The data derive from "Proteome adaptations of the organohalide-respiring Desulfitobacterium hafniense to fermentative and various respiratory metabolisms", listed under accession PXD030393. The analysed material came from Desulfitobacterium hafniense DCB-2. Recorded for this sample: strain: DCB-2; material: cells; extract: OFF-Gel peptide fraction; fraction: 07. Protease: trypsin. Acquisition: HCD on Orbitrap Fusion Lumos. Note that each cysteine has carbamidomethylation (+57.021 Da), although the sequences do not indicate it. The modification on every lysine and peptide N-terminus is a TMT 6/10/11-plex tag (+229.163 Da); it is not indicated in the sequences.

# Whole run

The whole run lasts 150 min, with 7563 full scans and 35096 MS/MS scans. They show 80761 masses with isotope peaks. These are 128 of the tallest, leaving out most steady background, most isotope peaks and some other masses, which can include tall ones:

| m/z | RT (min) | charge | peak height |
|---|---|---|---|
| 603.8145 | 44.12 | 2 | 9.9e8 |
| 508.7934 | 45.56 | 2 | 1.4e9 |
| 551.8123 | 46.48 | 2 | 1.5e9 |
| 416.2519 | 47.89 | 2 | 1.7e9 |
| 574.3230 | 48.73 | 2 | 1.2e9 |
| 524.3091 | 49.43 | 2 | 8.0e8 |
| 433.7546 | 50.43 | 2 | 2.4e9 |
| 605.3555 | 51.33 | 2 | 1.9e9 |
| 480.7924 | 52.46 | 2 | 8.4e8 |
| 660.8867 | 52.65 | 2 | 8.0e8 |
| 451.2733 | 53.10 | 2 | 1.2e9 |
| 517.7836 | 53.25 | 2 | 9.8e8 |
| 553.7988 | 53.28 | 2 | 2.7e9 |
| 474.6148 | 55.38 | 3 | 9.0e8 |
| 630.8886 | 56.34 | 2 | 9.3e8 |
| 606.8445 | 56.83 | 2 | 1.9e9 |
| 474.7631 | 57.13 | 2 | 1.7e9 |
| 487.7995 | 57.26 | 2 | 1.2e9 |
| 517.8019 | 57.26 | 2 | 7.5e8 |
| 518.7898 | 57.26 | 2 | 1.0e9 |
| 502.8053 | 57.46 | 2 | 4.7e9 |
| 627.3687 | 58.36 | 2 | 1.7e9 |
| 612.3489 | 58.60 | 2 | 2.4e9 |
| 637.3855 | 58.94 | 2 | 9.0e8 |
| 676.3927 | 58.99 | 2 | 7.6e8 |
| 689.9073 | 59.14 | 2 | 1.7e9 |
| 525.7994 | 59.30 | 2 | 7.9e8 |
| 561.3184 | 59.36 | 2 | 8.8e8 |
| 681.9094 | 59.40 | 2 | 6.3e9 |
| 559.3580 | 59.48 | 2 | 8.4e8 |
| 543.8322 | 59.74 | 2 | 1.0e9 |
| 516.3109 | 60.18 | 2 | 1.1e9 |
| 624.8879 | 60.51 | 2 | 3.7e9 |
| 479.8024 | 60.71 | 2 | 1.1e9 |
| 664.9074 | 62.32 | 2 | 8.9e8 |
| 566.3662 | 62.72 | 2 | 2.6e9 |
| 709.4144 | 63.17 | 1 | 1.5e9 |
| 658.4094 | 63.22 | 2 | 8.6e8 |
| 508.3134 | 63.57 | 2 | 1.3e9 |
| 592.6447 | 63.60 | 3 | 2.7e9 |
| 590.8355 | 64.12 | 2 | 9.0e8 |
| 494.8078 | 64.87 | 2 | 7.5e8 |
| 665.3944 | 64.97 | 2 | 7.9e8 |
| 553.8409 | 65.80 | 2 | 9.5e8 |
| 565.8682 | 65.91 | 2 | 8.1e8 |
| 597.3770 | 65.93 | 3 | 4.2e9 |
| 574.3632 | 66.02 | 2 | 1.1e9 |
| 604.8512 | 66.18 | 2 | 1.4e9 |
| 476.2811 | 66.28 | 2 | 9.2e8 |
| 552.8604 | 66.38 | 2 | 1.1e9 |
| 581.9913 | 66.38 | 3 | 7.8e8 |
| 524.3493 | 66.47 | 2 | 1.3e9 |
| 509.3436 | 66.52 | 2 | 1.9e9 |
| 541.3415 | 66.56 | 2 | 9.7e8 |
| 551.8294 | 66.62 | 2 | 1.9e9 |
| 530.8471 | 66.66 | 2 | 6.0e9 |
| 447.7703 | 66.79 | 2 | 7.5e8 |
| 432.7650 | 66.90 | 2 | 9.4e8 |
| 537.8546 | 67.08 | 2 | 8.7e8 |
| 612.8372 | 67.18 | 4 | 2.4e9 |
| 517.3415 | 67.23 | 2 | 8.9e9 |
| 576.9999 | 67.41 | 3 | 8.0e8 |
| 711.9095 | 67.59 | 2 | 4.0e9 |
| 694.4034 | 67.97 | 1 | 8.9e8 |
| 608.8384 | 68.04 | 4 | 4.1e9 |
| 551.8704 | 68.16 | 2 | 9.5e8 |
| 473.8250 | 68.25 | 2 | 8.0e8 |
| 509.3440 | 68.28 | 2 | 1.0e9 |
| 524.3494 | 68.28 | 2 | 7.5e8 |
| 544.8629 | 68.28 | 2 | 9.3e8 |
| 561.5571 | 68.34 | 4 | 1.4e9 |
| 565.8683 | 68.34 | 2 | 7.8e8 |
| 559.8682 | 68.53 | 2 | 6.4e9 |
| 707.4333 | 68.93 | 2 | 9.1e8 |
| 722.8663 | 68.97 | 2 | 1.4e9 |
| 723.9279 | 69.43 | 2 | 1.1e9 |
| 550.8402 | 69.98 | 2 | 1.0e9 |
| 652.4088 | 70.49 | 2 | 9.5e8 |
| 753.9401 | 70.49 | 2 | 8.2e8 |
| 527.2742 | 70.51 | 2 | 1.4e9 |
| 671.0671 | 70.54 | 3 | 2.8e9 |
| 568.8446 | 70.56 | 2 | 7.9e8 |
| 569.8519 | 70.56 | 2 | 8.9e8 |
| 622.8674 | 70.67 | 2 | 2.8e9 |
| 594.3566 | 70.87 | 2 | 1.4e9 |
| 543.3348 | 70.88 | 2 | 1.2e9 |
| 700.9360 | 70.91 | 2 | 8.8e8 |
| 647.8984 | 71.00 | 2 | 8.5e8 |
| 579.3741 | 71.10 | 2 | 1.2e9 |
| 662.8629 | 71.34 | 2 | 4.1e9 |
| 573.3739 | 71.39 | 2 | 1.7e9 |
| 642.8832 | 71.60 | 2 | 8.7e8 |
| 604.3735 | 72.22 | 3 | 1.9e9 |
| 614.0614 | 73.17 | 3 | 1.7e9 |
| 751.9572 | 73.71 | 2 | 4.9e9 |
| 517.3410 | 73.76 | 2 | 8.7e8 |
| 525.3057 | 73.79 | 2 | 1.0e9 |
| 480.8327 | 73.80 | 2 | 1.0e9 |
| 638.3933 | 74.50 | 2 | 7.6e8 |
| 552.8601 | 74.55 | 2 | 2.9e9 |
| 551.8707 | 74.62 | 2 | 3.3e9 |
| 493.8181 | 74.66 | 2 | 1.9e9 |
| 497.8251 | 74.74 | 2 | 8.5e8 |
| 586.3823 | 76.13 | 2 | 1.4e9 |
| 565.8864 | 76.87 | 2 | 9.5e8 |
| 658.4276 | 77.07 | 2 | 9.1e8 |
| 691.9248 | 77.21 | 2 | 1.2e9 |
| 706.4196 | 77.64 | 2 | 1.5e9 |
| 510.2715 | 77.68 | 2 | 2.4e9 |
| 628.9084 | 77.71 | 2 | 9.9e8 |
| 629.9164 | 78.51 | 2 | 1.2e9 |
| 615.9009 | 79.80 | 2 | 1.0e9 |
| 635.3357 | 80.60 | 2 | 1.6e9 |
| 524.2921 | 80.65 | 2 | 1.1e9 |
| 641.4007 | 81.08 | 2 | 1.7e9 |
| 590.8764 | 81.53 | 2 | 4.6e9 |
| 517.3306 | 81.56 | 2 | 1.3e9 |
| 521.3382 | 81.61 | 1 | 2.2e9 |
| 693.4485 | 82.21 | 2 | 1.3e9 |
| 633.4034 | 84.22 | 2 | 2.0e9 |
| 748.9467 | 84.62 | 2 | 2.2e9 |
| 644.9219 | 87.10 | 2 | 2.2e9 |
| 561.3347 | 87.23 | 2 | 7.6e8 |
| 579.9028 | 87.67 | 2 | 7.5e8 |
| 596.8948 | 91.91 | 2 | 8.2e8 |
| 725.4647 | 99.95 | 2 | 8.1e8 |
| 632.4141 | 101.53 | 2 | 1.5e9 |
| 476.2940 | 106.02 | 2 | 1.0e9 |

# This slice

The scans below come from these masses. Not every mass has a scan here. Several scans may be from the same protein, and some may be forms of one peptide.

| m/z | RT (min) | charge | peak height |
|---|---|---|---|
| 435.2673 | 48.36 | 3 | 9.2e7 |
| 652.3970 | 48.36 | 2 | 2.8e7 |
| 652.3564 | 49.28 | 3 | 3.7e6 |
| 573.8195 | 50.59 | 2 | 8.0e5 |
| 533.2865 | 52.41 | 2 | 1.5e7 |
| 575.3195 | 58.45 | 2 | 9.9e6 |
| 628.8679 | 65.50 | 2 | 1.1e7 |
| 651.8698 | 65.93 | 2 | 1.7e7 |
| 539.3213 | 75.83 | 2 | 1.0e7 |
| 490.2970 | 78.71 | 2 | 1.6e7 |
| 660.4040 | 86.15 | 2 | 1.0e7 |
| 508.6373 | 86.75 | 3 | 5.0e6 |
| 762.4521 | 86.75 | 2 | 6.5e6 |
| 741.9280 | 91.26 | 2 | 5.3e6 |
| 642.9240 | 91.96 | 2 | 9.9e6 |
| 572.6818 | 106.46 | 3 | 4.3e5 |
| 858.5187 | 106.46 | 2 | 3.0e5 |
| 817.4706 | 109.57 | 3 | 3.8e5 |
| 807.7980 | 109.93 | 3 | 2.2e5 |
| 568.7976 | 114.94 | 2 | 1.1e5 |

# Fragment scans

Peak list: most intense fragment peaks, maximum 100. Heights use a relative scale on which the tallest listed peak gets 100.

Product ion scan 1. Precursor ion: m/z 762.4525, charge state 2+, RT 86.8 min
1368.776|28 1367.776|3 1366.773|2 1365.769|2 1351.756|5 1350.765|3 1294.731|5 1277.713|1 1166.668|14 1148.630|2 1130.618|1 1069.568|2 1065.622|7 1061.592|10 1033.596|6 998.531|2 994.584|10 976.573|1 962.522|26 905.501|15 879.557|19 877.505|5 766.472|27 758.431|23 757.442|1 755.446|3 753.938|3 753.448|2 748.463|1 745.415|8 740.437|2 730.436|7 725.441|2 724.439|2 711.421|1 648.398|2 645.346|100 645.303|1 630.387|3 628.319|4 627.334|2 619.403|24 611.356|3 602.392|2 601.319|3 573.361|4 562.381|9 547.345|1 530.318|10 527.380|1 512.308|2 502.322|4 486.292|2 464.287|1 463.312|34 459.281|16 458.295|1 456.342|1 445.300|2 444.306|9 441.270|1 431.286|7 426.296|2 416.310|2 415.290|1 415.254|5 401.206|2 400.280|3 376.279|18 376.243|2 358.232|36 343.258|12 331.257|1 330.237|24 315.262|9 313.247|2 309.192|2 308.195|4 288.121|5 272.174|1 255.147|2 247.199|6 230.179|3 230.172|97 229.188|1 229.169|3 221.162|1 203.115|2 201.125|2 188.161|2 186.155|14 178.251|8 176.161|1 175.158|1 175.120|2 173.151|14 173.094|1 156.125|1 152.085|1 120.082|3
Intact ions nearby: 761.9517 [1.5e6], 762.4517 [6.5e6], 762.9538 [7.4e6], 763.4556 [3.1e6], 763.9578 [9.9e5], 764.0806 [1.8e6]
What each peak is:
376.279	y1
463.312	y2
562.381	y3
619.403	y4
766.472	y5
879.557	y6
994.584	y7
1065.622	y8
1166.668	y9
358.232	b1
459.281	b2
530.318	b3
645.346	b4
758.431	b5
905.501	b6
962.522	b7
1061.592	b8
1148.630	b9
445.300	y2-H2O
748.463	y5-H2O
976.573	y7-H2O
441.270	b2-H2O
512.308	b3-H2O
627.334	b4-H2O
628.319	b4-NH3
1130.618	b9-H2O
330.237	a1
431.286	a2
502.322	a3
730.436	a5
877.505	a6
1033.596	a8
753.448	prec-H2O++
753.938	prec-NH3++
173.094	internal TA
288.121	internal TAD
401.206	internal TADI
120.082	F immonium
230.172	cleaved tag
Ranking:
- QTADIFGVSK | 0.99
Source protein: Sporulation transcriptional regulator SpoIIID (Dhaf_4764, B8FZ07)

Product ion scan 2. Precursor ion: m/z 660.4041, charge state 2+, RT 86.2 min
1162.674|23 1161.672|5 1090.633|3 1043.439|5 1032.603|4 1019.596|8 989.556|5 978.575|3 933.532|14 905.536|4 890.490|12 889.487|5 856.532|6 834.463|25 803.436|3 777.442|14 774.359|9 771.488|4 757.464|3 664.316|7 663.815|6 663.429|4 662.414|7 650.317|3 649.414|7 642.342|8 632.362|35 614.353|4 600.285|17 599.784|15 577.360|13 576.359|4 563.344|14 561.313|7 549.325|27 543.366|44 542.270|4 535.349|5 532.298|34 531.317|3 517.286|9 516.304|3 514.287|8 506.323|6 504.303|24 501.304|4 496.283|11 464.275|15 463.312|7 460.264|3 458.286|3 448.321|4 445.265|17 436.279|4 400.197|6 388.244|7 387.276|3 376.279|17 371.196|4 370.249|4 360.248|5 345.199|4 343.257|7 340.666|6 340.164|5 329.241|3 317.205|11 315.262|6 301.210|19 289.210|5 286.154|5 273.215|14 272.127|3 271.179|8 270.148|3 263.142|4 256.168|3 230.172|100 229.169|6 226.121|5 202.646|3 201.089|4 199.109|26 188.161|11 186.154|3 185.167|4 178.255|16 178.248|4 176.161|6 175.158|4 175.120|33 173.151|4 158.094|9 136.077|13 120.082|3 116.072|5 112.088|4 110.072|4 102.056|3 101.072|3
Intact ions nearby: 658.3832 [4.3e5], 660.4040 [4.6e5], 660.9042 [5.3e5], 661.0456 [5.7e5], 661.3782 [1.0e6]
What each peak is:
175.120	y1
387.276	y3
543.366	y5
757.464	y7
856.532	y8
1019.596	y9
301.210	b1
464.275	b2
563.344	b3
662.414	b4
777.442	b5
834.463	b6
933.532	b7
1032.603	b8
158.094	y1-NH3
271.179	y2-NH3
370.249	y3-NH3
273.215	a1
436.279	a2
535.349	a3
905.536	a7
256.168	internal GVV
272.127	internal VDG
371.196	internal VVDG
112.088	R-NH3 immonium
136.077	Y immonium
230.172	cleaved tag
Ranking:
- AYVVDGVVIR | 0.65
- AYVVDGVVLR | 0.30
The sequence fits with Ile and with Leu.
Source protein: Molybdopterin oxidoreductase (Dhaf_1950, B8FR75)

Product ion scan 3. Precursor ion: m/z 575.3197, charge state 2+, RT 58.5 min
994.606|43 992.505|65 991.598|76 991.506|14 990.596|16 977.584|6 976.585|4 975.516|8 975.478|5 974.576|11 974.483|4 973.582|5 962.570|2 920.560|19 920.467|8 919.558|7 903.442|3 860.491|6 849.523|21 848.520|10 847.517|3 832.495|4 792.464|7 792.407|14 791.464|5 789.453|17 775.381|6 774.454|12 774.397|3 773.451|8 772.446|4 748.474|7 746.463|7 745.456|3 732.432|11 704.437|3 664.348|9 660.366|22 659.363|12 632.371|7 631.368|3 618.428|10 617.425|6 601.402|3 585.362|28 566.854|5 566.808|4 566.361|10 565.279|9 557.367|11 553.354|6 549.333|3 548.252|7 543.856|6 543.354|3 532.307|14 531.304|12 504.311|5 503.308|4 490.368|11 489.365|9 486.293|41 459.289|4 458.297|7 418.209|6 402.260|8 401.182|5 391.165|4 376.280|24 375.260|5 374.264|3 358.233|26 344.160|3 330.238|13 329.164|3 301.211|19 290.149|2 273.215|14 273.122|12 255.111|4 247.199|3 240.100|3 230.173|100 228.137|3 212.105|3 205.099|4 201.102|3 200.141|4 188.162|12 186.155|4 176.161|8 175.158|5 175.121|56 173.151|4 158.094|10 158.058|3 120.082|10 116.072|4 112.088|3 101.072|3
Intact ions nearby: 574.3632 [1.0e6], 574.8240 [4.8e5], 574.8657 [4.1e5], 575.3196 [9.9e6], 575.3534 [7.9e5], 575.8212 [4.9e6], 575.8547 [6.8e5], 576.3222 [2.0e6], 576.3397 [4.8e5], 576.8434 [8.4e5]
What each peak is:
175.121	y1
290.149	y2
418.209	y4
565.279	y5
664.348	y6
792.407	y7
358.233	b1
486.293	b2
585.362	b3
732.432	b4
789.453	b5
860.491	b6
975.516	b7
158.094	y1-NH3
273.122	y2-NH3
344.160	y3-NH3
401.182	y4-NH3
548.252	y5-NH3
774.397	y7-H2O
775.381	y7-NH3
330.238	a1
458.297	a2
557.367	a3
704.437	a4
832.495	a6
566.808	prec-NH3++
391.165	internal FGAD
101.072	Q immonium
112.088	R-NH3 immonium
120.082	F immonium
230.173	cleaved tag
Ranking:
- QQVFGADR | 0.99
Source protein: Molybdopterin oxidoreductase (Dhaf_1950, B8FR75)

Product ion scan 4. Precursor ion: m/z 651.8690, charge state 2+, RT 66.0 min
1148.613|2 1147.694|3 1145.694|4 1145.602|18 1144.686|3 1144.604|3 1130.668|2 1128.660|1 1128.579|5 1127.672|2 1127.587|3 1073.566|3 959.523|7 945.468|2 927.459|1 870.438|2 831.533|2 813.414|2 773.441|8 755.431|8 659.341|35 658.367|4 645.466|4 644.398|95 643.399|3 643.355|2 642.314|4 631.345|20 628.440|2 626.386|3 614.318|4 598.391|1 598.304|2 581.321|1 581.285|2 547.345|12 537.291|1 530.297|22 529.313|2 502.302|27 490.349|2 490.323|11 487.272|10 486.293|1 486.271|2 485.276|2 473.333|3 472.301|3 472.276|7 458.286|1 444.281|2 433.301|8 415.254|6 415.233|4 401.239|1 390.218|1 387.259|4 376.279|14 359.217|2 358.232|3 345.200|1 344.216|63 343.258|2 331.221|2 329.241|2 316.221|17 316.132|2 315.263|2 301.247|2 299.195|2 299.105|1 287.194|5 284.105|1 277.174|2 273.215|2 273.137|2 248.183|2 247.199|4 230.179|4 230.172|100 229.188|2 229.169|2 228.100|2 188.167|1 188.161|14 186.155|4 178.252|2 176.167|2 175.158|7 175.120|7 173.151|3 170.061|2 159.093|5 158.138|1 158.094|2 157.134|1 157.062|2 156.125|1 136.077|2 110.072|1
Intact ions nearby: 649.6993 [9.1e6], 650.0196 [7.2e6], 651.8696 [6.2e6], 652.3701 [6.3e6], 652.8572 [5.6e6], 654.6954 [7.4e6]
What each peak is:
376.279	y1
433.301	y2
490.323	y3
547.345	y4
644.398	y5
773.441	y6
959.523	y7
344.216	b1
530.297	b2
659.341	b3
813.414	b5
870.438	b6
927.459	b7
755.431	y6-H2O
642.314	b3-NH3
316.221	a1
502.302	a2
631.345	a3
643.355	prec-NH3++
316.132	internal WE
159.093	W immonium
230.172	cleaved tag
Ranking:
- NWEPGGGK | 0.99
Source protein: Molybdopterin oxidoreductase (Dhaf_1950, B8FR75)

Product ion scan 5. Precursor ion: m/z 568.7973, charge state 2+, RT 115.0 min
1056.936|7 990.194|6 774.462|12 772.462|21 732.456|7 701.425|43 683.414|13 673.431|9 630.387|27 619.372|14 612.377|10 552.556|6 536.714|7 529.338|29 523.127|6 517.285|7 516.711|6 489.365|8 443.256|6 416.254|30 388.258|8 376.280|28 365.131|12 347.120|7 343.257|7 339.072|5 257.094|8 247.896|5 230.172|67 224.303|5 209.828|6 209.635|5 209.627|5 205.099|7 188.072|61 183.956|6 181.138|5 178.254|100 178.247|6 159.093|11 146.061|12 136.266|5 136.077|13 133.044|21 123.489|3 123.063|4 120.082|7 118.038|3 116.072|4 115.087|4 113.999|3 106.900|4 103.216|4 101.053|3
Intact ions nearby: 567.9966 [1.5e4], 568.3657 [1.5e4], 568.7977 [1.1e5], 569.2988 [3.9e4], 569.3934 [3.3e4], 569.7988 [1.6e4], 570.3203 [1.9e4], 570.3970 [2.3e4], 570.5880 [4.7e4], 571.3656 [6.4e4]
What each peak is:
205.099	y1
365.131	y2
416.254	b1
529.338	b2
630.387	b3
701.425	b4
772.462	b5
347.120	y2-H2O
612.377	b3-H2O
683.414	b4-H2O
388.258	a1
673.431	a4
133.044	C(cam) immonium
159.093	W immonium
230.172	cleaved tag
Ranking:
- WITAACW | 0.99
Source protein: Molybdopterin oxidoreductase (Dhaf_1950, B8FR75)

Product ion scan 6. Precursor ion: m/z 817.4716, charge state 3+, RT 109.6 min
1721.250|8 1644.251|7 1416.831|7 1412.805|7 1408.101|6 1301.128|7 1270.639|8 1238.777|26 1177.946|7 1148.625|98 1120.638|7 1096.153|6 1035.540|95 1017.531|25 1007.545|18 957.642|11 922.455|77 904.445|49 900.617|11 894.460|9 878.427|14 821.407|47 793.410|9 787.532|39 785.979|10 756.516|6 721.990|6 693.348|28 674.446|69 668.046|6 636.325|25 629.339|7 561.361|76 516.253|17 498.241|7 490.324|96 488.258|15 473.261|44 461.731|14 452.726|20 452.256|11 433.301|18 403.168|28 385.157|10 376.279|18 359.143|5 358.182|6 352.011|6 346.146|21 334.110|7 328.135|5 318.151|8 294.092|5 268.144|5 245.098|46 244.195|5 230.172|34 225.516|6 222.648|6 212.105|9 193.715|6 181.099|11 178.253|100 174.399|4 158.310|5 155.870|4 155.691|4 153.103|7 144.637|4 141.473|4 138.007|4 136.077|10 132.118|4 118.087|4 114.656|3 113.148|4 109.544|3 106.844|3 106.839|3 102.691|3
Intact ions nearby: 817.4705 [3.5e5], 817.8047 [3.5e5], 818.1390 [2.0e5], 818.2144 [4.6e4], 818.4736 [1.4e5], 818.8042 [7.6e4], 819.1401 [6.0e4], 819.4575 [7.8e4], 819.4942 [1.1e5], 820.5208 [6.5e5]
What each peak is:
376.279	y1
433.301	y2
490.324	y3
561.361	y4
674.446	y5
787.532	y6
900.617	y7
957.642	y8
473.261	b3
636.325	b4
693.348	b5
821.407	b6
922.455	b7
1035.540	b8
1148.625	b9
1238.777	y11-CH4SO
904.445	b7-H2O
1017.531	b8-H2O
793.410	a6
894.460	a7
1007.545	a8
1120.638	a9
245.098	internal PM[Oxidation]
328.135	internal PM[Oxidation]T-H2O
346.146	internal PM[Oxidation]T
358.182	internal LPM[Oxidation]
403.168	internal PM[Oxidation]TG
516.253	internal PM[Oxidation]TGI
629.339	internal PM[Oxidation]TGII
136.077	Y immonium
230.172	cleaved tag
Ranking:
- GADYGQTLLPM[Oxidation]TGIILAGGK | 0.99
Source protein: Probable molybdenum cofactor guanylyltransferase (mobA, B8FNT0)

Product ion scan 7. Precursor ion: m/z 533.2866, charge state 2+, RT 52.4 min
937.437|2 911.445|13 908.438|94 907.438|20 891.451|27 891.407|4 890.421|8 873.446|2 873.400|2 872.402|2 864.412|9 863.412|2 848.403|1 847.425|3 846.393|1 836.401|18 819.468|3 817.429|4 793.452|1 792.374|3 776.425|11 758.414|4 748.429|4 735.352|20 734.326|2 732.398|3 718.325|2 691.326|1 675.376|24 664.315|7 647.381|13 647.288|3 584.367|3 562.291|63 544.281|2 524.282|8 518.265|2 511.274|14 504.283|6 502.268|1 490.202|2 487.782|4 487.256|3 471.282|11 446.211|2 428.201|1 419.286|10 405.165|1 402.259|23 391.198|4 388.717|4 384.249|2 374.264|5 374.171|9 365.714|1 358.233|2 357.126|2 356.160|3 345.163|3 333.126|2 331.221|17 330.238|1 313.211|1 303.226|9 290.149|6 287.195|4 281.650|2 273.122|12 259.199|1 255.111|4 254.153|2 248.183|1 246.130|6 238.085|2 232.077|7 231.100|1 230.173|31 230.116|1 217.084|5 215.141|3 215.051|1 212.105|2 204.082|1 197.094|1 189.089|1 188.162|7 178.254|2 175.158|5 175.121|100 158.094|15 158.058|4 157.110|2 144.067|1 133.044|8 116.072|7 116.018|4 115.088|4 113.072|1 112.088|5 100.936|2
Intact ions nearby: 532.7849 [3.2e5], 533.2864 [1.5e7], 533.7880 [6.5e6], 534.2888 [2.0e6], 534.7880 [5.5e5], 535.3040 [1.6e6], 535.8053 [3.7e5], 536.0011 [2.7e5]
What each peak is:
175.121	y1
290.149	y2
391.198	y3
504.283	y4
664.315	y5
735.352	y6
331.221	b1
402.259	b2
562.291	b3
675.376	b4
776.425	b5
891.451	b6
157.110	y1-H2O
158.094	y1-NH3
273.122	y2-NH3
374.171	y3-NH3
487.256	y4-NH3
647.288	y5-NH3
718.325	y6-NH3
384.249	b2-H2O
544.281	b3-H2O
758.414	b5-H2O
873.446	b6-H2O
303.226	a1
374.264	a2
647.381	a4
748.429	a5
524.282	prec-H2O++
189.089	internal TD-CO
204.082	internal AC-CO
215.141	internal LT
217.084	internal TD
232.077	internal AC
345.163	internal ACL
446.211	internal ACLT
490.202	internal CLTD
112.088	R-NH3 immonium
133.044	C(cam) immonium
230.173	cleaved tag
Ranking:
- TACLTDR | 0.99
Source protein: Molybdopterin oxidoreductase (Dhaf_1950, B8FR75)

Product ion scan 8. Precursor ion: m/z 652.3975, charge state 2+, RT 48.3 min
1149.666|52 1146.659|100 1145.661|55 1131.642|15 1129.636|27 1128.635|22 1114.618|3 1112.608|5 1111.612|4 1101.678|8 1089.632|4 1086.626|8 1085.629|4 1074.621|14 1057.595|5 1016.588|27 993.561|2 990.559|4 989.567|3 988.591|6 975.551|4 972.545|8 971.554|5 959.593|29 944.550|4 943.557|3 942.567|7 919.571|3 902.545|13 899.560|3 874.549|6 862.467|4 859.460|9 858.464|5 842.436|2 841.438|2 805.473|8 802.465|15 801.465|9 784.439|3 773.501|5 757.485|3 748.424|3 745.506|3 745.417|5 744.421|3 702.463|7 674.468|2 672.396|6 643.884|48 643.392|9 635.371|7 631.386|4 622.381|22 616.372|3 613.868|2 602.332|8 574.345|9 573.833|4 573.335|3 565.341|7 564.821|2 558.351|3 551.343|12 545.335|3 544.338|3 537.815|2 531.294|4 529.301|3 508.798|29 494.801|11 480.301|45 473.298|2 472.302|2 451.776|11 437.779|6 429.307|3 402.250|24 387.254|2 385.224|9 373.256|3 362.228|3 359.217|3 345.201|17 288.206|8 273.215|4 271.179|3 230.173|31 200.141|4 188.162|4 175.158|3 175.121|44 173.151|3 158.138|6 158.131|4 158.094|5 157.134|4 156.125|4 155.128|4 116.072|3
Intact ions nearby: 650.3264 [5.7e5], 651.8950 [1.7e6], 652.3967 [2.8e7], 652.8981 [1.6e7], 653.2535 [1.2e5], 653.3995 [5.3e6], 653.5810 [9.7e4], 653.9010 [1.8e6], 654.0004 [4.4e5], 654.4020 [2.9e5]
What each peak is:
175.121	y1
288.206	y2
402.250	y3
531.294	y4
602.332	y5
959.593	y6
480.301	y6++
345.201	b1
702.463	b2
773.501	b3
902.545	b4
451.776	b4++
1016.588	b5
508.798	b5++
565.341	b6++
158.094	y1-NH3
271.179	y2-NH3
385.224	y3-NH3
942.567	y6-NH3
674.468	a2
745.506	a3
874.549	a4
988.591	a5
643.392	prec-H2O++
643.884	prec-NH3++
558.351	internal KAE
672.396	internal KAEN
230.173	cleaved tag
Ranking:
- DKAENIR | 0.99
Source protein: Cephalosporin hydroxylase (Dhaf_4184, B8FTV0)

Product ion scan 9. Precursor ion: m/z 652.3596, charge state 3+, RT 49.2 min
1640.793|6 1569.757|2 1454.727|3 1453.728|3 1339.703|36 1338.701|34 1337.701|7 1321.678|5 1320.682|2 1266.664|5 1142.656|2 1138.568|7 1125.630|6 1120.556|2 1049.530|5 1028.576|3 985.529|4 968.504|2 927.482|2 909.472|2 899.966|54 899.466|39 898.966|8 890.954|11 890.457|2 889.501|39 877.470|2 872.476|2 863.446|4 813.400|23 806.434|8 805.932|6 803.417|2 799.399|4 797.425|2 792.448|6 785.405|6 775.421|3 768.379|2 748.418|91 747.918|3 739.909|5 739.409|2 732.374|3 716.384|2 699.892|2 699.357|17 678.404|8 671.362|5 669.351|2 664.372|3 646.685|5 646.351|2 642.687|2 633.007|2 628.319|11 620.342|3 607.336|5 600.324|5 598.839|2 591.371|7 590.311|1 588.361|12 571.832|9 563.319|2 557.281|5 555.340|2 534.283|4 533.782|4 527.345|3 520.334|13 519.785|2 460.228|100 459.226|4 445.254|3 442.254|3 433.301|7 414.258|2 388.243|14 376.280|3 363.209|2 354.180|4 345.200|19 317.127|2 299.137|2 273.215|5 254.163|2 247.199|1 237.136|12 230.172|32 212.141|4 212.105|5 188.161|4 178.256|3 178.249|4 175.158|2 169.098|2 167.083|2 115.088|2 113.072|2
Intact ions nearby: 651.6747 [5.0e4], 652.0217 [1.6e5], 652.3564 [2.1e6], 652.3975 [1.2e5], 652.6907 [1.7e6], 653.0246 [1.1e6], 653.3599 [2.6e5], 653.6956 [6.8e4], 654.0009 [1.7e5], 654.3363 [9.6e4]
What each peak is:
376.280	y1
433.301	y2
520.334	y3
591.371	y4
678.404	y5
792.448	y6
889.501	y7
445.254	y7++
1142.656	y9
571.832	y9++
664.372	y11++
699.892	y12++
748.418	y13++
805.932	y14++
345.200	b1
460.228	b2
557.281	b3
628.319	b4
699.357	b5
813.400	b6
533.782	b8++
775.421	y6-NH3
872.476	y7-NH3
1028.576	y8-NH3
1125.630	y9-NH3
563.319	y9-NH3++
620.342	y10-NH3++
739.409	y13-H2O++
739.909	y13-NH3++
797.425	y14-NH3++
1049.530	b8-NH3
600.324	a4
671.362	a5
785.405	a6
646.351	prec-H2O+++
646.685	prec-NH3+++
169.098	internal PA
212.105	internal NP
254.163	internal PR
299.137	internal PNS
354.180	internal PAAN
607.336	internal PAANPR
230.172	cleaved tag
534.283	b8++ M+1
806.434	y14++ M+1
Ranking:
- DDPAANPRPNSASGK | 0.90
Source protein: Molybdopterin oxidoreductase (Dhaf_1950, B8FR75)

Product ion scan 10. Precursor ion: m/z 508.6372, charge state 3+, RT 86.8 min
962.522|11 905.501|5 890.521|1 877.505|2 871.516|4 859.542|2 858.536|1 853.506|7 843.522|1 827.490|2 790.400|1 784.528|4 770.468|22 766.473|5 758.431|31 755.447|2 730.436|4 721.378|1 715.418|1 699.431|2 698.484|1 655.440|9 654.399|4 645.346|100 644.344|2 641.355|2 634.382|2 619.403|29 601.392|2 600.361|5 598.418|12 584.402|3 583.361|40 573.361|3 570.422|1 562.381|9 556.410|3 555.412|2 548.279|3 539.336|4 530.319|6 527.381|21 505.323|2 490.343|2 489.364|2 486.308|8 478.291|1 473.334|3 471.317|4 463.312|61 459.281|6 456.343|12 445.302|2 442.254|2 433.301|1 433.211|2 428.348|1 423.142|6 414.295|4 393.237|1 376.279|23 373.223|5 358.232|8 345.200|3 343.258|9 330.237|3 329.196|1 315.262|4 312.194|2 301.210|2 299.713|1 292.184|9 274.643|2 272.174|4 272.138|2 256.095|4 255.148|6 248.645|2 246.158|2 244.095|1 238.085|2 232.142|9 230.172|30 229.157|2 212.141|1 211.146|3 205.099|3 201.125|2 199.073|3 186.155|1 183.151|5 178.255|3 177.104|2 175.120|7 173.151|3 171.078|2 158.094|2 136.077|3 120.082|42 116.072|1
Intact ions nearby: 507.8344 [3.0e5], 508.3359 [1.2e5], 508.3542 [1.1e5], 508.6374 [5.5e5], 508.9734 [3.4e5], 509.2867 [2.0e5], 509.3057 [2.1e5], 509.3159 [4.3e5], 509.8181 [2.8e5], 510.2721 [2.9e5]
The same neutral mass as scan 1, at another charge and at about the same time. Shared peaks include scan 1's b5, b6, b7, y1, y2, y3, y4 and y5.
What each peak is:
376.279	y1
463.312	y2
562.381	y3
619.403	y4
766.473	y5
358.232	b1
459.281	b2
530.319	b3
645.346	b4
758.431	b5
905.501	b6
962.522	b7
445.302	y2-H2O
601.392	y4-H2O
442.254	b2-NH3
330.237	a1
730.436	a5
877.505	a6
177.104	internal FG-CO
205.099	internal FG
433.211	internal DIFG
120.082	F immonium
230.172	cleaved tag
Ranking:
- QTADIFGVSK | 0.99
Source protein: Sporulation transcriptional regulator SpoIIID (Dhaf_4764, B8FZ07)

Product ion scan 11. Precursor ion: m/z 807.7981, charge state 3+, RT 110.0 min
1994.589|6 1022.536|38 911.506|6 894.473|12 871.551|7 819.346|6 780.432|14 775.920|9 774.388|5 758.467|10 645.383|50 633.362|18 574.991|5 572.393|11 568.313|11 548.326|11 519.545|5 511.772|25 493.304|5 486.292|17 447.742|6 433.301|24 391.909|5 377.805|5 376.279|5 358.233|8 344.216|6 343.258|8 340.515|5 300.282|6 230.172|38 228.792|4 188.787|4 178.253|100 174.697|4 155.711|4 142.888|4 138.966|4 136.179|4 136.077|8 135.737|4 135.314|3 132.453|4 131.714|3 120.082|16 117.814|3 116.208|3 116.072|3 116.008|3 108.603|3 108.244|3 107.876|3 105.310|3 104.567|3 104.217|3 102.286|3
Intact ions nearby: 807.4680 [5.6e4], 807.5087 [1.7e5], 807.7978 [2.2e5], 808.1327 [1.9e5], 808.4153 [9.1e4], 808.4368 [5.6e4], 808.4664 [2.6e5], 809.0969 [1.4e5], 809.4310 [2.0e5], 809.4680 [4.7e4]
What each peak is:
376.279	y1
433.301	y2
548.326	y3
645.383	y4
758.467	y5
871.551	y6
358.233	b1
486.292	b2
633.362	b3
780.432	b4
894.473	b5
1022.536	b6
120.082	F immonium
230.172	cleaved tag
Ranking:
- QQFFNQIAGSTVILPDGK | 0.99
Source protein: a variant or close relative of Molybdopterin oxidoreductase (Dhaf_1950, B8FR75)

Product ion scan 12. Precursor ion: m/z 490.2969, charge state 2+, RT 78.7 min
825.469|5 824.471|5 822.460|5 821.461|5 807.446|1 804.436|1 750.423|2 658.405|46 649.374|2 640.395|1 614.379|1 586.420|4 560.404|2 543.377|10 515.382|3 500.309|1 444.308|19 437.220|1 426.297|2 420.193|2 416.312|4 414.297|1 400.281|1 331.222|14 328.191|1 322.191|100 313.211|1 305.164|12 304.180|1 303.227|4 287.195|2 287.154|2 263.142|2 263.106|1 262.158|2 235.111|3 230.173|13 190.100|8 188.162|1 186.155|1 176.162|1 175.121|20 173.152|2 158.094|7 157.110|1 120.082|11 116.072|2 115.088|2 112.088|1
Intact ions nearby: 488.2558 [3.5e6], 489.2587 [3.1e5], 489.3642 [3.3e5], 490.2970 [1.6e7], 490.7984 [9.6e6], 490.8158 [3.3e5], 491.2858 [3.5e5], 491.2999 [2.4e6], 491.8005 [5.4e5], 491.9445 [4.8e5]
What each peak is: none made
Ranking: no peptide assigned

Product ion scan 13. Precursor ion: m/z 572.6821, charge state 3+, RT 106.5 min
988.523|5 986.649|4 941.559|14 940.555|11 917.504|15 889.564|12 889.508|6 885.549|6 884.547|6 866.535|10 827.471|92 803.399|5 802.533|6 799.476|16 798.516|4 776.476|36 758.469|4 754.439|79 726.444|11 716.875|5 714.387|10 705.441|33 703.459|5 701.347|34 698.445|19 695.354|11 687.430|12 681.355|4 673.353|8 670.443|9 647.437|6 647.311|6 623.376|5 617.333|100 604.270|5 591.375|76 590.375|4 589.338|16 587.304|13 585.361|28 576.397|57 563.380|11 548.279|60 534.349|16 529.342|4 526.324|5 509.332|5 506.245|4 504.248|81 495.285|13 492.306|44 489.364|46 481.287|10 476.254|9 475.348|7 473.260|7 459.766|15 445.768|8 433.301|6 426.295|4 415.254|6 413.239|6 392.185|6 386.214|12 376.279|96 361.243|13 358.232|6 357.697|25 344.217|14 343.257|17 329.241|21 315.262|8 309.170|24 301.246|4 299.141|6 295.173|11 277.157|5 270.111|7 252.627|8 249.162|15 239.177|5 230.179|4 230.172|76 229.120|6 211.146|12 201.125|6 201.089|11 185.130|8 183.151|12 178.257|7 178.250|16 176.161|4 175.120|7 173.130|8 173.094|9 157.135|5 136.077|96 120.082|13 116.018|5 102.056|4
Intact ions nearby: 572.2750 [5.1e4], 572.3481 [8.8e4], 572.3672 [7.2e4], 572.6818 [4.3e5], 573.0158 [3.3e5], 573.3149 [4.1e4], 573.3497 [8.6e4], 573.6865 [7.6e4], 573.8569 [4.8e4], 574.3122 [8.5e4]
What each peak is:
376.279	y1
489.364	y2
576.397	y3
705.441	y4
776.476	y5
889.564	y6
344.217	b1
504.248	b2
617.333	b3
714.387	b4
827.471	b5
940.555	b6
687.430	y4-H2O
758.469	y5-H2O
476.254	a2
589.338	a3
799.476	a5
102.056	E immonium
230.172	cleaved tag
Ranking:
- NCLPLLAESLK | 0.99
Source protein: Probable molybdenum cofactor guanylyltransferase (mobA, B8FNT0)

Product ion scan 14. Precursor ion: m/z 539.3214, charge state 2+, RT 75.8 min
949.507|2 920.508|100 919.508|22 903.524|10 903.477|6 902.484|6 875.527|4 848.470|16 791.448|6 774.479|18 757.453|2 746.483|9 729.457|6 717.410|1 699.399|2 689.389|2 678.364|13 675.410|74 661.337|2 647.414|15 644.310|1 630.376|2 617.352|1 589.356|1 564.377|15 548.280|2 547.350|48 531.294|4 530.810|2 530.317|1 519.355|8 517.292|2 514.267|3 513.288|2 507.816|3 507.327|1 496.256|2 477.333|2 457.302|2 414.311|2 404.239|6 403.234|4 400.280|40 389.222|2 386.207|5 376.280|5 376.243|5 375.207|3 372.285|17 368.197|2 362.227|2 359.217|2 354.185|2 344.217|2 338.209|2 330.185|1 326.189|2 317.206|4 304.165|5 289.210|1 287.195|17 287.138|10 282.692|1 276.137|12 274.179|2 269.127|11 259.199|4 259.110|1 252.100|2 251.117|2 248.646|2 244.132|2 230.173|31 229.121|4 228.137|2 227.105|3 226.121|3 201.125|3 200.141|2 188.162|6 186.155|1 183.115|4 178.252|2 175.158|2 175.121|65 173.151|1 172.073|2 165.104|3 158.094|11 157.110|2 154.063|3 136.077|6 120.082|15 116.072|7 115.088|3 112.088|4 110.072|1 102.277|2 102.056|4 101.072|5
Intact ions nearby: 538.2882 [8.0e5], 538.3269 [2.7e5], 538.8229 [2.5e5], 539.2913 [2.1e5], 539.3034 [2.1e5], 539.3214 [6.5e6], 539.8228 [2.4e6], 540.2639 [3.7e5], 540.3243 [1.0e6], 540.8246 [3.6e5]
What each peak is:
175.121	y1
304.165	y2
403.234	y3
531.294	y4
678.364	y5
791.448	y6
287.195	b1
400.280	b2
547.350	b3
675.410	b4
774.479	b5
903.524	b6
157.110	y1-H2O
158.094	y1-NH3
287.138	y2-NH3
386.207	y3-NH3
513.288	y4-H2O
514.267	y4-NH3
661.337	y5-NH3
757.453	b5-NH3
259.199	a1
372.285	a2
519.355	a3
647.414	a4
746.483	a5
875.527	a6
530.317	prec-H2O++
530.810	prec-NH3++
200.141	internal QV-CO
201.125	internal VE-CO
228.137	internal QV
229.121	internal VE
276.137	internal FQ
375.207	internal FQV
389.222	internal IFQ
101.072	Q immonium
102.056	E immonium
112.088	R-NH3 immonium
120.082	F immonium
230.173	cleaved tag
Ranking:
- GIFQVER | 0.99
Source protein: Molybdopterin oxidoreductase (Dhaf_1950, B8FR75)

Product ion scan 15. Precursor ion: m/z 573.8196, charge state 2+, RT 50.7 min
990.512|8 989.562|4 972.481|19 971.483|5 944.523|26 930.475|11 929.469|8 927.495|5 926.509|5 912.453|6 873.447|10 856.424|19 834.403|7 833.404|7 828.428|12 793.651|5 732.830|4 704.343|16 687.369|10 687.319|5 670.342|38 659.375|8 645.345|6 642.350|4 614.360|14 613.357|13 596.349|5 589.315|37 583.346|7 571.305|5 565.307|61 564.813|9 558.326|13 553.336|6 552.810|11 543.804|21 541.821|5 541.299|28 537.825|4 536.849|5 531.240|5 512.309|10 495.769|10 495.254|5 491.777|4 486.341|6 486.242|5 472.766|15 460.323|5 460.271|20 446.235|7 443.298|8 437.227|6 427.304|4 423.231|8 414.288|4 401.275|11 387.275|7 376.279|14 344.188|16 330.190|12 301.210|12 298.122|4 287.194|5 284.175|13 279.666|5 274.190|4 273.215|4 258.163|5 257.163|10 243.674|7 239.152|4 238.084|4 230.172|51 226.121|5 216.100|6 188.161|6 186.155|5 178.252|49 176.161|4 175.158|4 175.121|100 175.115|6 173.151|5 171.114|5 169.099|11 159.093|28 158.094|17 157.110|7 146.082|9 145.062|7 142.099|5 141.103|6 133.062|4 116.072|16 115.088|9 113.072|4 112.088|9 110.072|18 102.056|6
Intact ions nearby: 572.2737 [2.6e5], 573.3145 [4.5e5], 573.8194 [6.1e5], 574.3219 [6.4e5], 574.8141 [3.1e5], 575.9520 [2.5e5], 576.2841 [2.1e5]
What each peak is:
175.121	y1
274.190	y2
460.271	y3
589.315	y4
704.343	y5
287.194	b1
443.298	b2
558.326	b3
687.369	b4
344.188	b4++
873.447	b5
437.227	b5++
157.110	y1-H2O
158.094	y1-NH3
257.163	y2-NH3
571.305	y4-H2O
687.319	y5-NH3
541.299	b3-NH3
670.342	b4-NH3
856.424	b5-NH3
659.375	a4
564.813	prec-H2O++
565.307	prec-NH3++
102.056	E immonium
112.088	R-NH3 immonium
159.093	W immonium
230.172	cleaved tag
Ranking:
- GRDEWVR | 0.99
Source protein: a variant or close relative of Molybdopterin oxidoreductase (Dhaf_1950, B8FR75)

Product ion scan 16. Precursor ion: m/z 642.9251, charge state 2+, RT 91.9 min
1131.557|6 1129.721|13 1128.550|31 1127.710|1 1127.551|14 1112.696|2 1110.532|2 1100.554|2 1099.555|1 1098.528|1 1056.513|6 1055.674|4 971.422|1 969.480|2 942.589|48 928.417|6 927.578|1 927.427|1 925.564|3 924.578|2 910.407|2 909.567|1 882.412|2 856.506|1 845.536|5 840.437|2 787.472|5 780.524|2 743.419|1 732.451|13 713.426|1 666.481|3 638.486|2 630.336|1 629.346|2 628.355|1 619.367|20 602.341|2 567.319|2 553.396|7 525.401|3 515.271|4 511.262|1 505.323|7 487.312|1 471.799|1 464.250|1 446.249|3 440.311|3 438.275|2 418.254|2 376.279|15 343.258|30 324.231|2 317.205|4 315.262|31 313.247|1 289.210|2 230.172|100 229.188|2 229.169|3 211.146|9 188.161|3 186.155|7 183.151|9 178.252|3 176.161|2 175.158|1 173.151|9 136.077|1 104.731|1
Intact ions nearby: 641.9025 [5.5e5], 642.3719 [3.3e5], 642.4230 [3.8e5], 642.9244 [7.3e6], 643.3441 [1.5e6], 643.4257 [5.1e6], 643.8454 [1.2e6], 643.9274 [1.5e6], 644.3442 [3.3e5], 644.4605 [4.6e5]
What each peak is:
376.279	y1
505.323	y2
619.367	y3
732.451	y4
845.536	y5
942.589	y6
471.799	y6++
343.258	b1
440.311	b2
553.396	b3
666.481	b4
780.524	b5
909.567	b6
487.312	y2-H2O
602.341	y3-NH3
924.578	y6-H2O
925.564	y6-NH3
315.262	a1
525.401	a3
638.486	a4
183.151	internal PL-CO
211.146	internal PL
324.231	internal PLI
438.275	internal PLIN
567.319	internal PLINE
230.172	cleaved tag
Ranking:
- LPLINEK | 0.99
Source protein: Sporulation transcriptional regulator SpoIIID (Dhaf_4764, B8FZ07)

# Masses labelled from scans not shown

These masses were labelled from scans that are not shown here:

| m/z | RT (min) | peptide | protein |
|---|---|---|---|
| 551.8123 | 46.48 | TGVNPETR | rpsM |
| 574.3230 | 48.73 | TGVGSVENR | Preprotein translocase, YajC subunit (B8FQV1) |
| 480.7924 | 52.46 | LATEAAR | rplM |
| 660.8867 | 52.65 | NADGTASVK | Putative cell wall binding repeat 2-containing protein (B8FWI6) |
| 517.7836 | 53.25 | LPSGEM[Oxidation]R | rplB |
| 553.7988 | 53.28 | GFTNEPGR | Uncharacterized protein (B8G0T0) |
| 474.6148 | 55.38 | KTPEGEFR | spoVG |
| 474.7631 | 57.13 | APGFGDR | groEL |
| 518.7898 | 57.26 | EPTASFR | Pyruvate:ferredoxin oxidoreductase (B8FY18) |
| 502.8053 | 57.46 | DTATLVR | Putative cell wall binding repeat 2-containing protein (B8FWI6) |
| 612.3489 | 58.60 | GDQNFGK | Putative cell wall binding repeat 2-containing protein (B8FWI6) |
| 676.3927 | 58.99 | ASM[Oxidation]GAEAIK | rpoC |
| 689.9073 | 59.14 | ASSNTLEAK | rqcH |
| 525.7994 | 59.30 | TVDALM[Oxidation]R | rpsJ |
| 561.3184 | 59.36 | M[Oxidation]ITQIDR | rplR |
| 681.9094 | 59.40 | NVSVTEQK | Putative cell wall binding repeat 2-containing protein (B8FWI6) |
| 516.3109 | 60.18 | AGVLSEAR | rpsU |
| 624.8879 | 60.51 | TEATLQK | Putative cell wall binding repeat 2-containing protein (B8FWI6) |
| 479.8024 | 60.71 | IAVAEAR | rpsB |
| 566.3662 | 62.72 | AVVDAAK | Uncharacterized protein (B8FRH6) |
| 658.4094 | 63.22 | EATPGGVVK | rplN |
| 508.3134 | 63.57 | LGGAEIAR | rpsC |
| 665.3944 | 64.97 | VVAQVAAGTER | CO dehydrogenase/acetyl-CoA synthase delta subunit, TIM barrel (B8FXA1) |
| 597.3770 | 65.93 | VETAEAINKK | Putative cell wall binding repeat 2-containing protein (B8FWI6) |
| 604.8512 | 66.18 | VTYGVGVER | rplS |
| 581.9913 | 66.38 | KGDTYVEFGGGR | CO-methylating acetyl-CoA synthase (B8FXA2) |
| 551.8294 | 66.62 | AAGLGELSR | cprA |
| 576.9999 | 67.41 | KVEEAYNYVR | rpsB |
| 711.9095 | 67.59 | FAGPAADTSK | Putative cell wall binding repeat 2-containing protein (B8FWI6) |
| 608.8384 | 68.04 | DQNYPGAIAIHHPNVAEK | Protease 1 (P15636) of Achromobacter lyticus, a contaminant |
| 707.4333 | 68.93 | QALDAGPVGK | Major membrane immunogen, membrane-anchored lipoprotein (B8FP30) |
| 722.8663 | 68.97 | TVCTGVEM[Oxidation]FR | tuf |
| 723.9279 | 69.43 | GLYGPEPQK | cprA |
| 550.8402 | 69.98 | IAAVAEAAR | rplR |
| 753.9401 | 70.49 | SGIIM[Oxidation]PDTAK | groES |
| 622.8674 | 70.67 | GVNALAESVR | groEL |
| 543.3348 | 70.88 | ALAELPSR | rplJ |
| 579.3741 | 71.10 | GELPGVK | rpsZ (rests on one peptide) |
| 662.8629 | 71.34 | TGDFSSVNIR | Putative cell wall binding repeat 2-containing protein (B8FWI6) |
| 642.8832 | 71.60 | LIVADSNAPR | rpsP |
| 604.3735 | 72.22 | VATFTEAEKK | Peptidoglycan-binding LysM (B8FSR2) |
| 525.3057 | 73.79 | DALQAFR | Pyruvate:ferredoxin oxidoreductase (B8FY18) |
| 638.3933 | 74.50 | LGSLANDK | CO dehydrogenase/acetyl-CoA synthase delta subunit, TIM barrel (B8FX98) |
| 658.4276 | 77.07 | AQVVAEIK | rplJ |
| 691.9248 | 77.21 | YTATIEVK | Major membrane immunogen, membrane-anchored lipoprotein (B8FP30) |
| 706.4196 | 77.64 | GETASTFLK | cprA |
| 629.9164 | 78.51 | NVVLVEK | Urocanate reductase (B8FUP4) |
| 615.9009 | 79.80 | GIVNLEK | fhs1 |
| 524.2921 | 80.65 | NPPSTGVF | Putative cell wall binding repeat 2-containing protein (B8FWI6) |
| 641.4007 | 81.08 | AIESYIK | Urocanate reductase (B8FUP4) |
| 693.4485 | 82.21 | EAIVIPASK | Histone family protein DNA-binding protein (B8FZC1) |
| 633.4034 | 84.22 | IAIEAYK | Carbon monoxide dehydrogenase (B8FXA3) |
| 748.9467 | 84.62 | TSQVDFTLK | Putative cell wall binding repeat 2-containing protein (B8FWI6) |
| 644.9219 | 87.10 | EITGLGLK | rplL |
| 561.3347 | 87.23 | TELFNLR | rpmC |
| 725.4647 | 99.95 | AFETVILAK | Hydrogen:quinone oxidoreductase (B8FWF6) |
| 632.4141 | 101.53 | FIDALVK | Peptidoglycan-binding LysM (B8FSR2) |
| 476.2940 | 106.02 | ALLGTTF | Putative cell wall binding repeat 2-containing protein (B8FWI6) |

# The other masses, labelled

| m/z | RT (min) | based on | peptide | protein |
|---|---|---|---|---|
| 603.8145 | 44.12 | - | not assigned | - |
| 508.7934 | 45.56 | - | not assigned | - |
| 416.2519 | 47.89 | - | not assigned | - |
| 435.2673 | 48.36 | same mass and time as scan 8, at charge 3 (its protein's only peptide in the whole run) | DKAENIR | Cephalosporin hydroxylase (B8FTV0) (rests on one peptide) |
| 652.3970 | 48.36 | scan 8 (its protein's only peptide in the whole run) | DKAENIR | Cephalosporin hydroxylase (B8FTV0) (rests on one peptide) |
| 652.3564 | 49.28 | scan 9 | DDPAANPRPNSASGK | Molybdopterin oxidoreductase (B8FR75) |
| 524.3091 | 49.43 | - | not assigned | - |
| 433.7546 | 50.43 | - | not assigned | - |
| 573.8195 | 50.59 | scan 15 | GRDEWVR | a variant or close relative of Molybdopterin oxidoreductase (B8FR75) |
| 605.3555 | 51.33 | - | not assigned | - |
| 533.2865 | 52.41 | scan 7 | TACLTDR | Molybdopterin oxidoreductase (B8FR75) |
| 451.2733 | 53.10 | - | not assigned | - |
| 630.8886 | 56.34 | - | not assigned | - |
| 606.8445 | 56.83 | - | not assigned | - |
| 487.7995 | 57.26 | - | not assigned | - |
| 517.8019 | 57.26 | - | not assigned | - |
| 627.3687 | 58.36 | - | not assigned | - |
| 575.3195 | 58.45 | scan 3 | QQVFGADR | Molybdopterin oxidoreductase (B8FR75) |
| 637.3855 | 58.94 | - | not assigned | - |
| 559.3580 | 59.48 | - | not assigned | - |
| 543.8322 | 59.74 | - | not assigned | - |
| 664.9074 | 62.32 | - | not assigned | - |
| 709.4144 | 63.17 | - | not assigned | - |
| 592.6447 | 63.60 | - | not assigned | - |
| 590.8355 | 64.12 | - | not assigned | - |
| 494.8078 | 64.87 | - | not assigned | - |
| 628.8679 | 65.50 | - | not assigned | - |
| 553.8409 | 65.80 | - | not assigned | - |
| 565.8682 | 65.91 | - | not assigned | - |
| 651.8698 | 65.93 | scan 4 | NWEPGGGK | Molybdopterin oxidoreductase (B8FR75) |
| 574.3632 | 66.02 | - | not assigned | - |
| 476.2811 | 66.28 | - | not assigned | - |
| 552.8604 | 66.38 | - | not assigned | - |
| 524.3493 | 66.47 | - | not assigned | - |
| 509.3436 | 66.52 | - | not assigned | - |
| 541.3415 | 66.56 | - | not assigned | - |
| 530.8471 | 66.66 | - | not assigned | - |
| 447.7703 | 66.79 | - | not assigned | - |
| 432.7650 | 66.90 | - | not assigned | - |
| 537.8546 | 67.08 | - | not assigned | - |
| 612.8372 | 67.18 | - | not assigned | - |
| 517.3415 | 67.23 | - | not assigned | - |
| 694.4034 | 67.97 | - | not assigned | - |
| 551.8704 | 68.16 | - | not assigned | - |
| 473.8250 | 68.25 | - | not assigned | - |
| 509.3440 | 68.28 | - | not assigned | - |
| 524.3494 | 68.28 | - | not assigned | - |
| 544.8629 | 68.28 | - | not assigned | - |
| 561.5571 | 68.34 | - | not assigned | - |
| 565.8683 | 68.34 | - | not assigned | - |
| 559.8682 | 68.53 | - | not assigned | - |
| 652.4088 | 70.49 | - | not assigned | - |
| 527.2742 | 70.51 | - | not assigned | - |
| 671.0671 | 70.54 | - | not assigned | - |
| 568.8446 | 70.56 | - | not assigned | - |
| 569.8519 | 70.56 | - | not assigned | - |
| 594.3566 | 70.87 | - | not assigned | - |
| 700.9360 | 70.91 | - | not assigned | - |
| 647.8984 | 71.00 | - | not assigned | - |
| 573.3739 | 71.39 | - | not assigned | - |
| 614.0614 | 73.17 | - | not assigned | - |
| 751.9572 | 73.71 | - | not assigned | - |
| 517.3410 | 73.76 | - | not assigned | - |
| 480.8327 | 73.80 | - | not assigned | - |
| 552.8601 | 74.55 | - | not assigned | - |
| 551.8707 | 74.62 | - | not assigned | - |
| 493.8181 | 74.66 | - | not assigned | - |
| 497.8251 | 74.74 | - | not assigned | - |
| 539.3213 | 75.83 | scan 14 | GIFQVER | Molybdopterin oxidoreductase (B8FR75) |
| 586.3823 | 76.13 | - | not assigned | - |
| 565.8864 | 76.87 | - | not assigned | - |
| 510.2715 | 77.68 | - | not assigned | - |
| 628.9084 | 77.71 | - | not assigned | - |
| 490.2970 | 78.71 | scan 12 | not assigned | - |
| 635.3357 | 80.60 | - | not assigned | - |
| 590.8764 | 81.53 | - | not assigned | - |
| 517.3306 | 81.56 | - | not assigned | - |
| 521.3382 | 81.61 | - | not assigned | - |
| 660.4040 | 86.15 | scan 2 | AYVVDGVVIR (I or L uncertain) | Molybdopterin oxidoreductase (B8FR75) |
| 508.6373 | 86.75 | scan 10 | QTADIFGVSK | Sporulation transcriptional regulator SpoIIID (B8FZ07) |
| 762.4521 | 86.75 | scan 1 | QTADIFGVSK | Sporulation transcriptional regulator SpoIIID (B8FZ07) |
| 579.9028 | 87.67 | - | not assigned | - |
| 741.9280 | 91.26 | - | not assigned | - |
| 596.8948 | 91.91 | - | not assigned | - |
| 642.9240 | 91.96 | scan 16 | LPLINEK | Sporulation transcriptional regulator SpoIIID (B8FZ07) |
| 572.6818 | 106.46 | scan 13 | NCLPLLAESLK | mobA |
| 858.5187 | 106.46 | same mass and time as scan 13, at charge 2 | NCLPLLAESLK | mobA |
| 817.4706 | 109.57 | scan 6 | GADYGQTLLPM[Oxidation]TGIILAGGK | mobA |
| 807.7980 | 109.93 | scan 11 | QQFFNQIAGSTVILPDGK | a variant or close relative of Molybdopterin oxidoreductase (B8FR75) |
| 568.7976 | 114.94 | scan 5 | WITAACW | Molybdopterin oxidoreductase (B8FR75) |

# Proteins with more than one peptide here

- Scans 1, 10 and 16: 2 peptides of Sporulation transcriptional regulator SpoIIID (Dhaf_4764, B8FZ07). These scans cover residues 25-34 and 45-51 of its 82 residues.
- Scans 2, 3, 4, 5, 7, 9, 11, 14 and 15: 9 peptides of Molybdopterin oxidoreductase (Dhaf_1950, B8FR75) or of its close relatives.
- Scans 6 and 13: 2 peptides of Probable molybdenum cofactor guanylyltransferase (mobA, B8FNT0). These scans cover residues 2-21 and 143-153 of its 207 residues.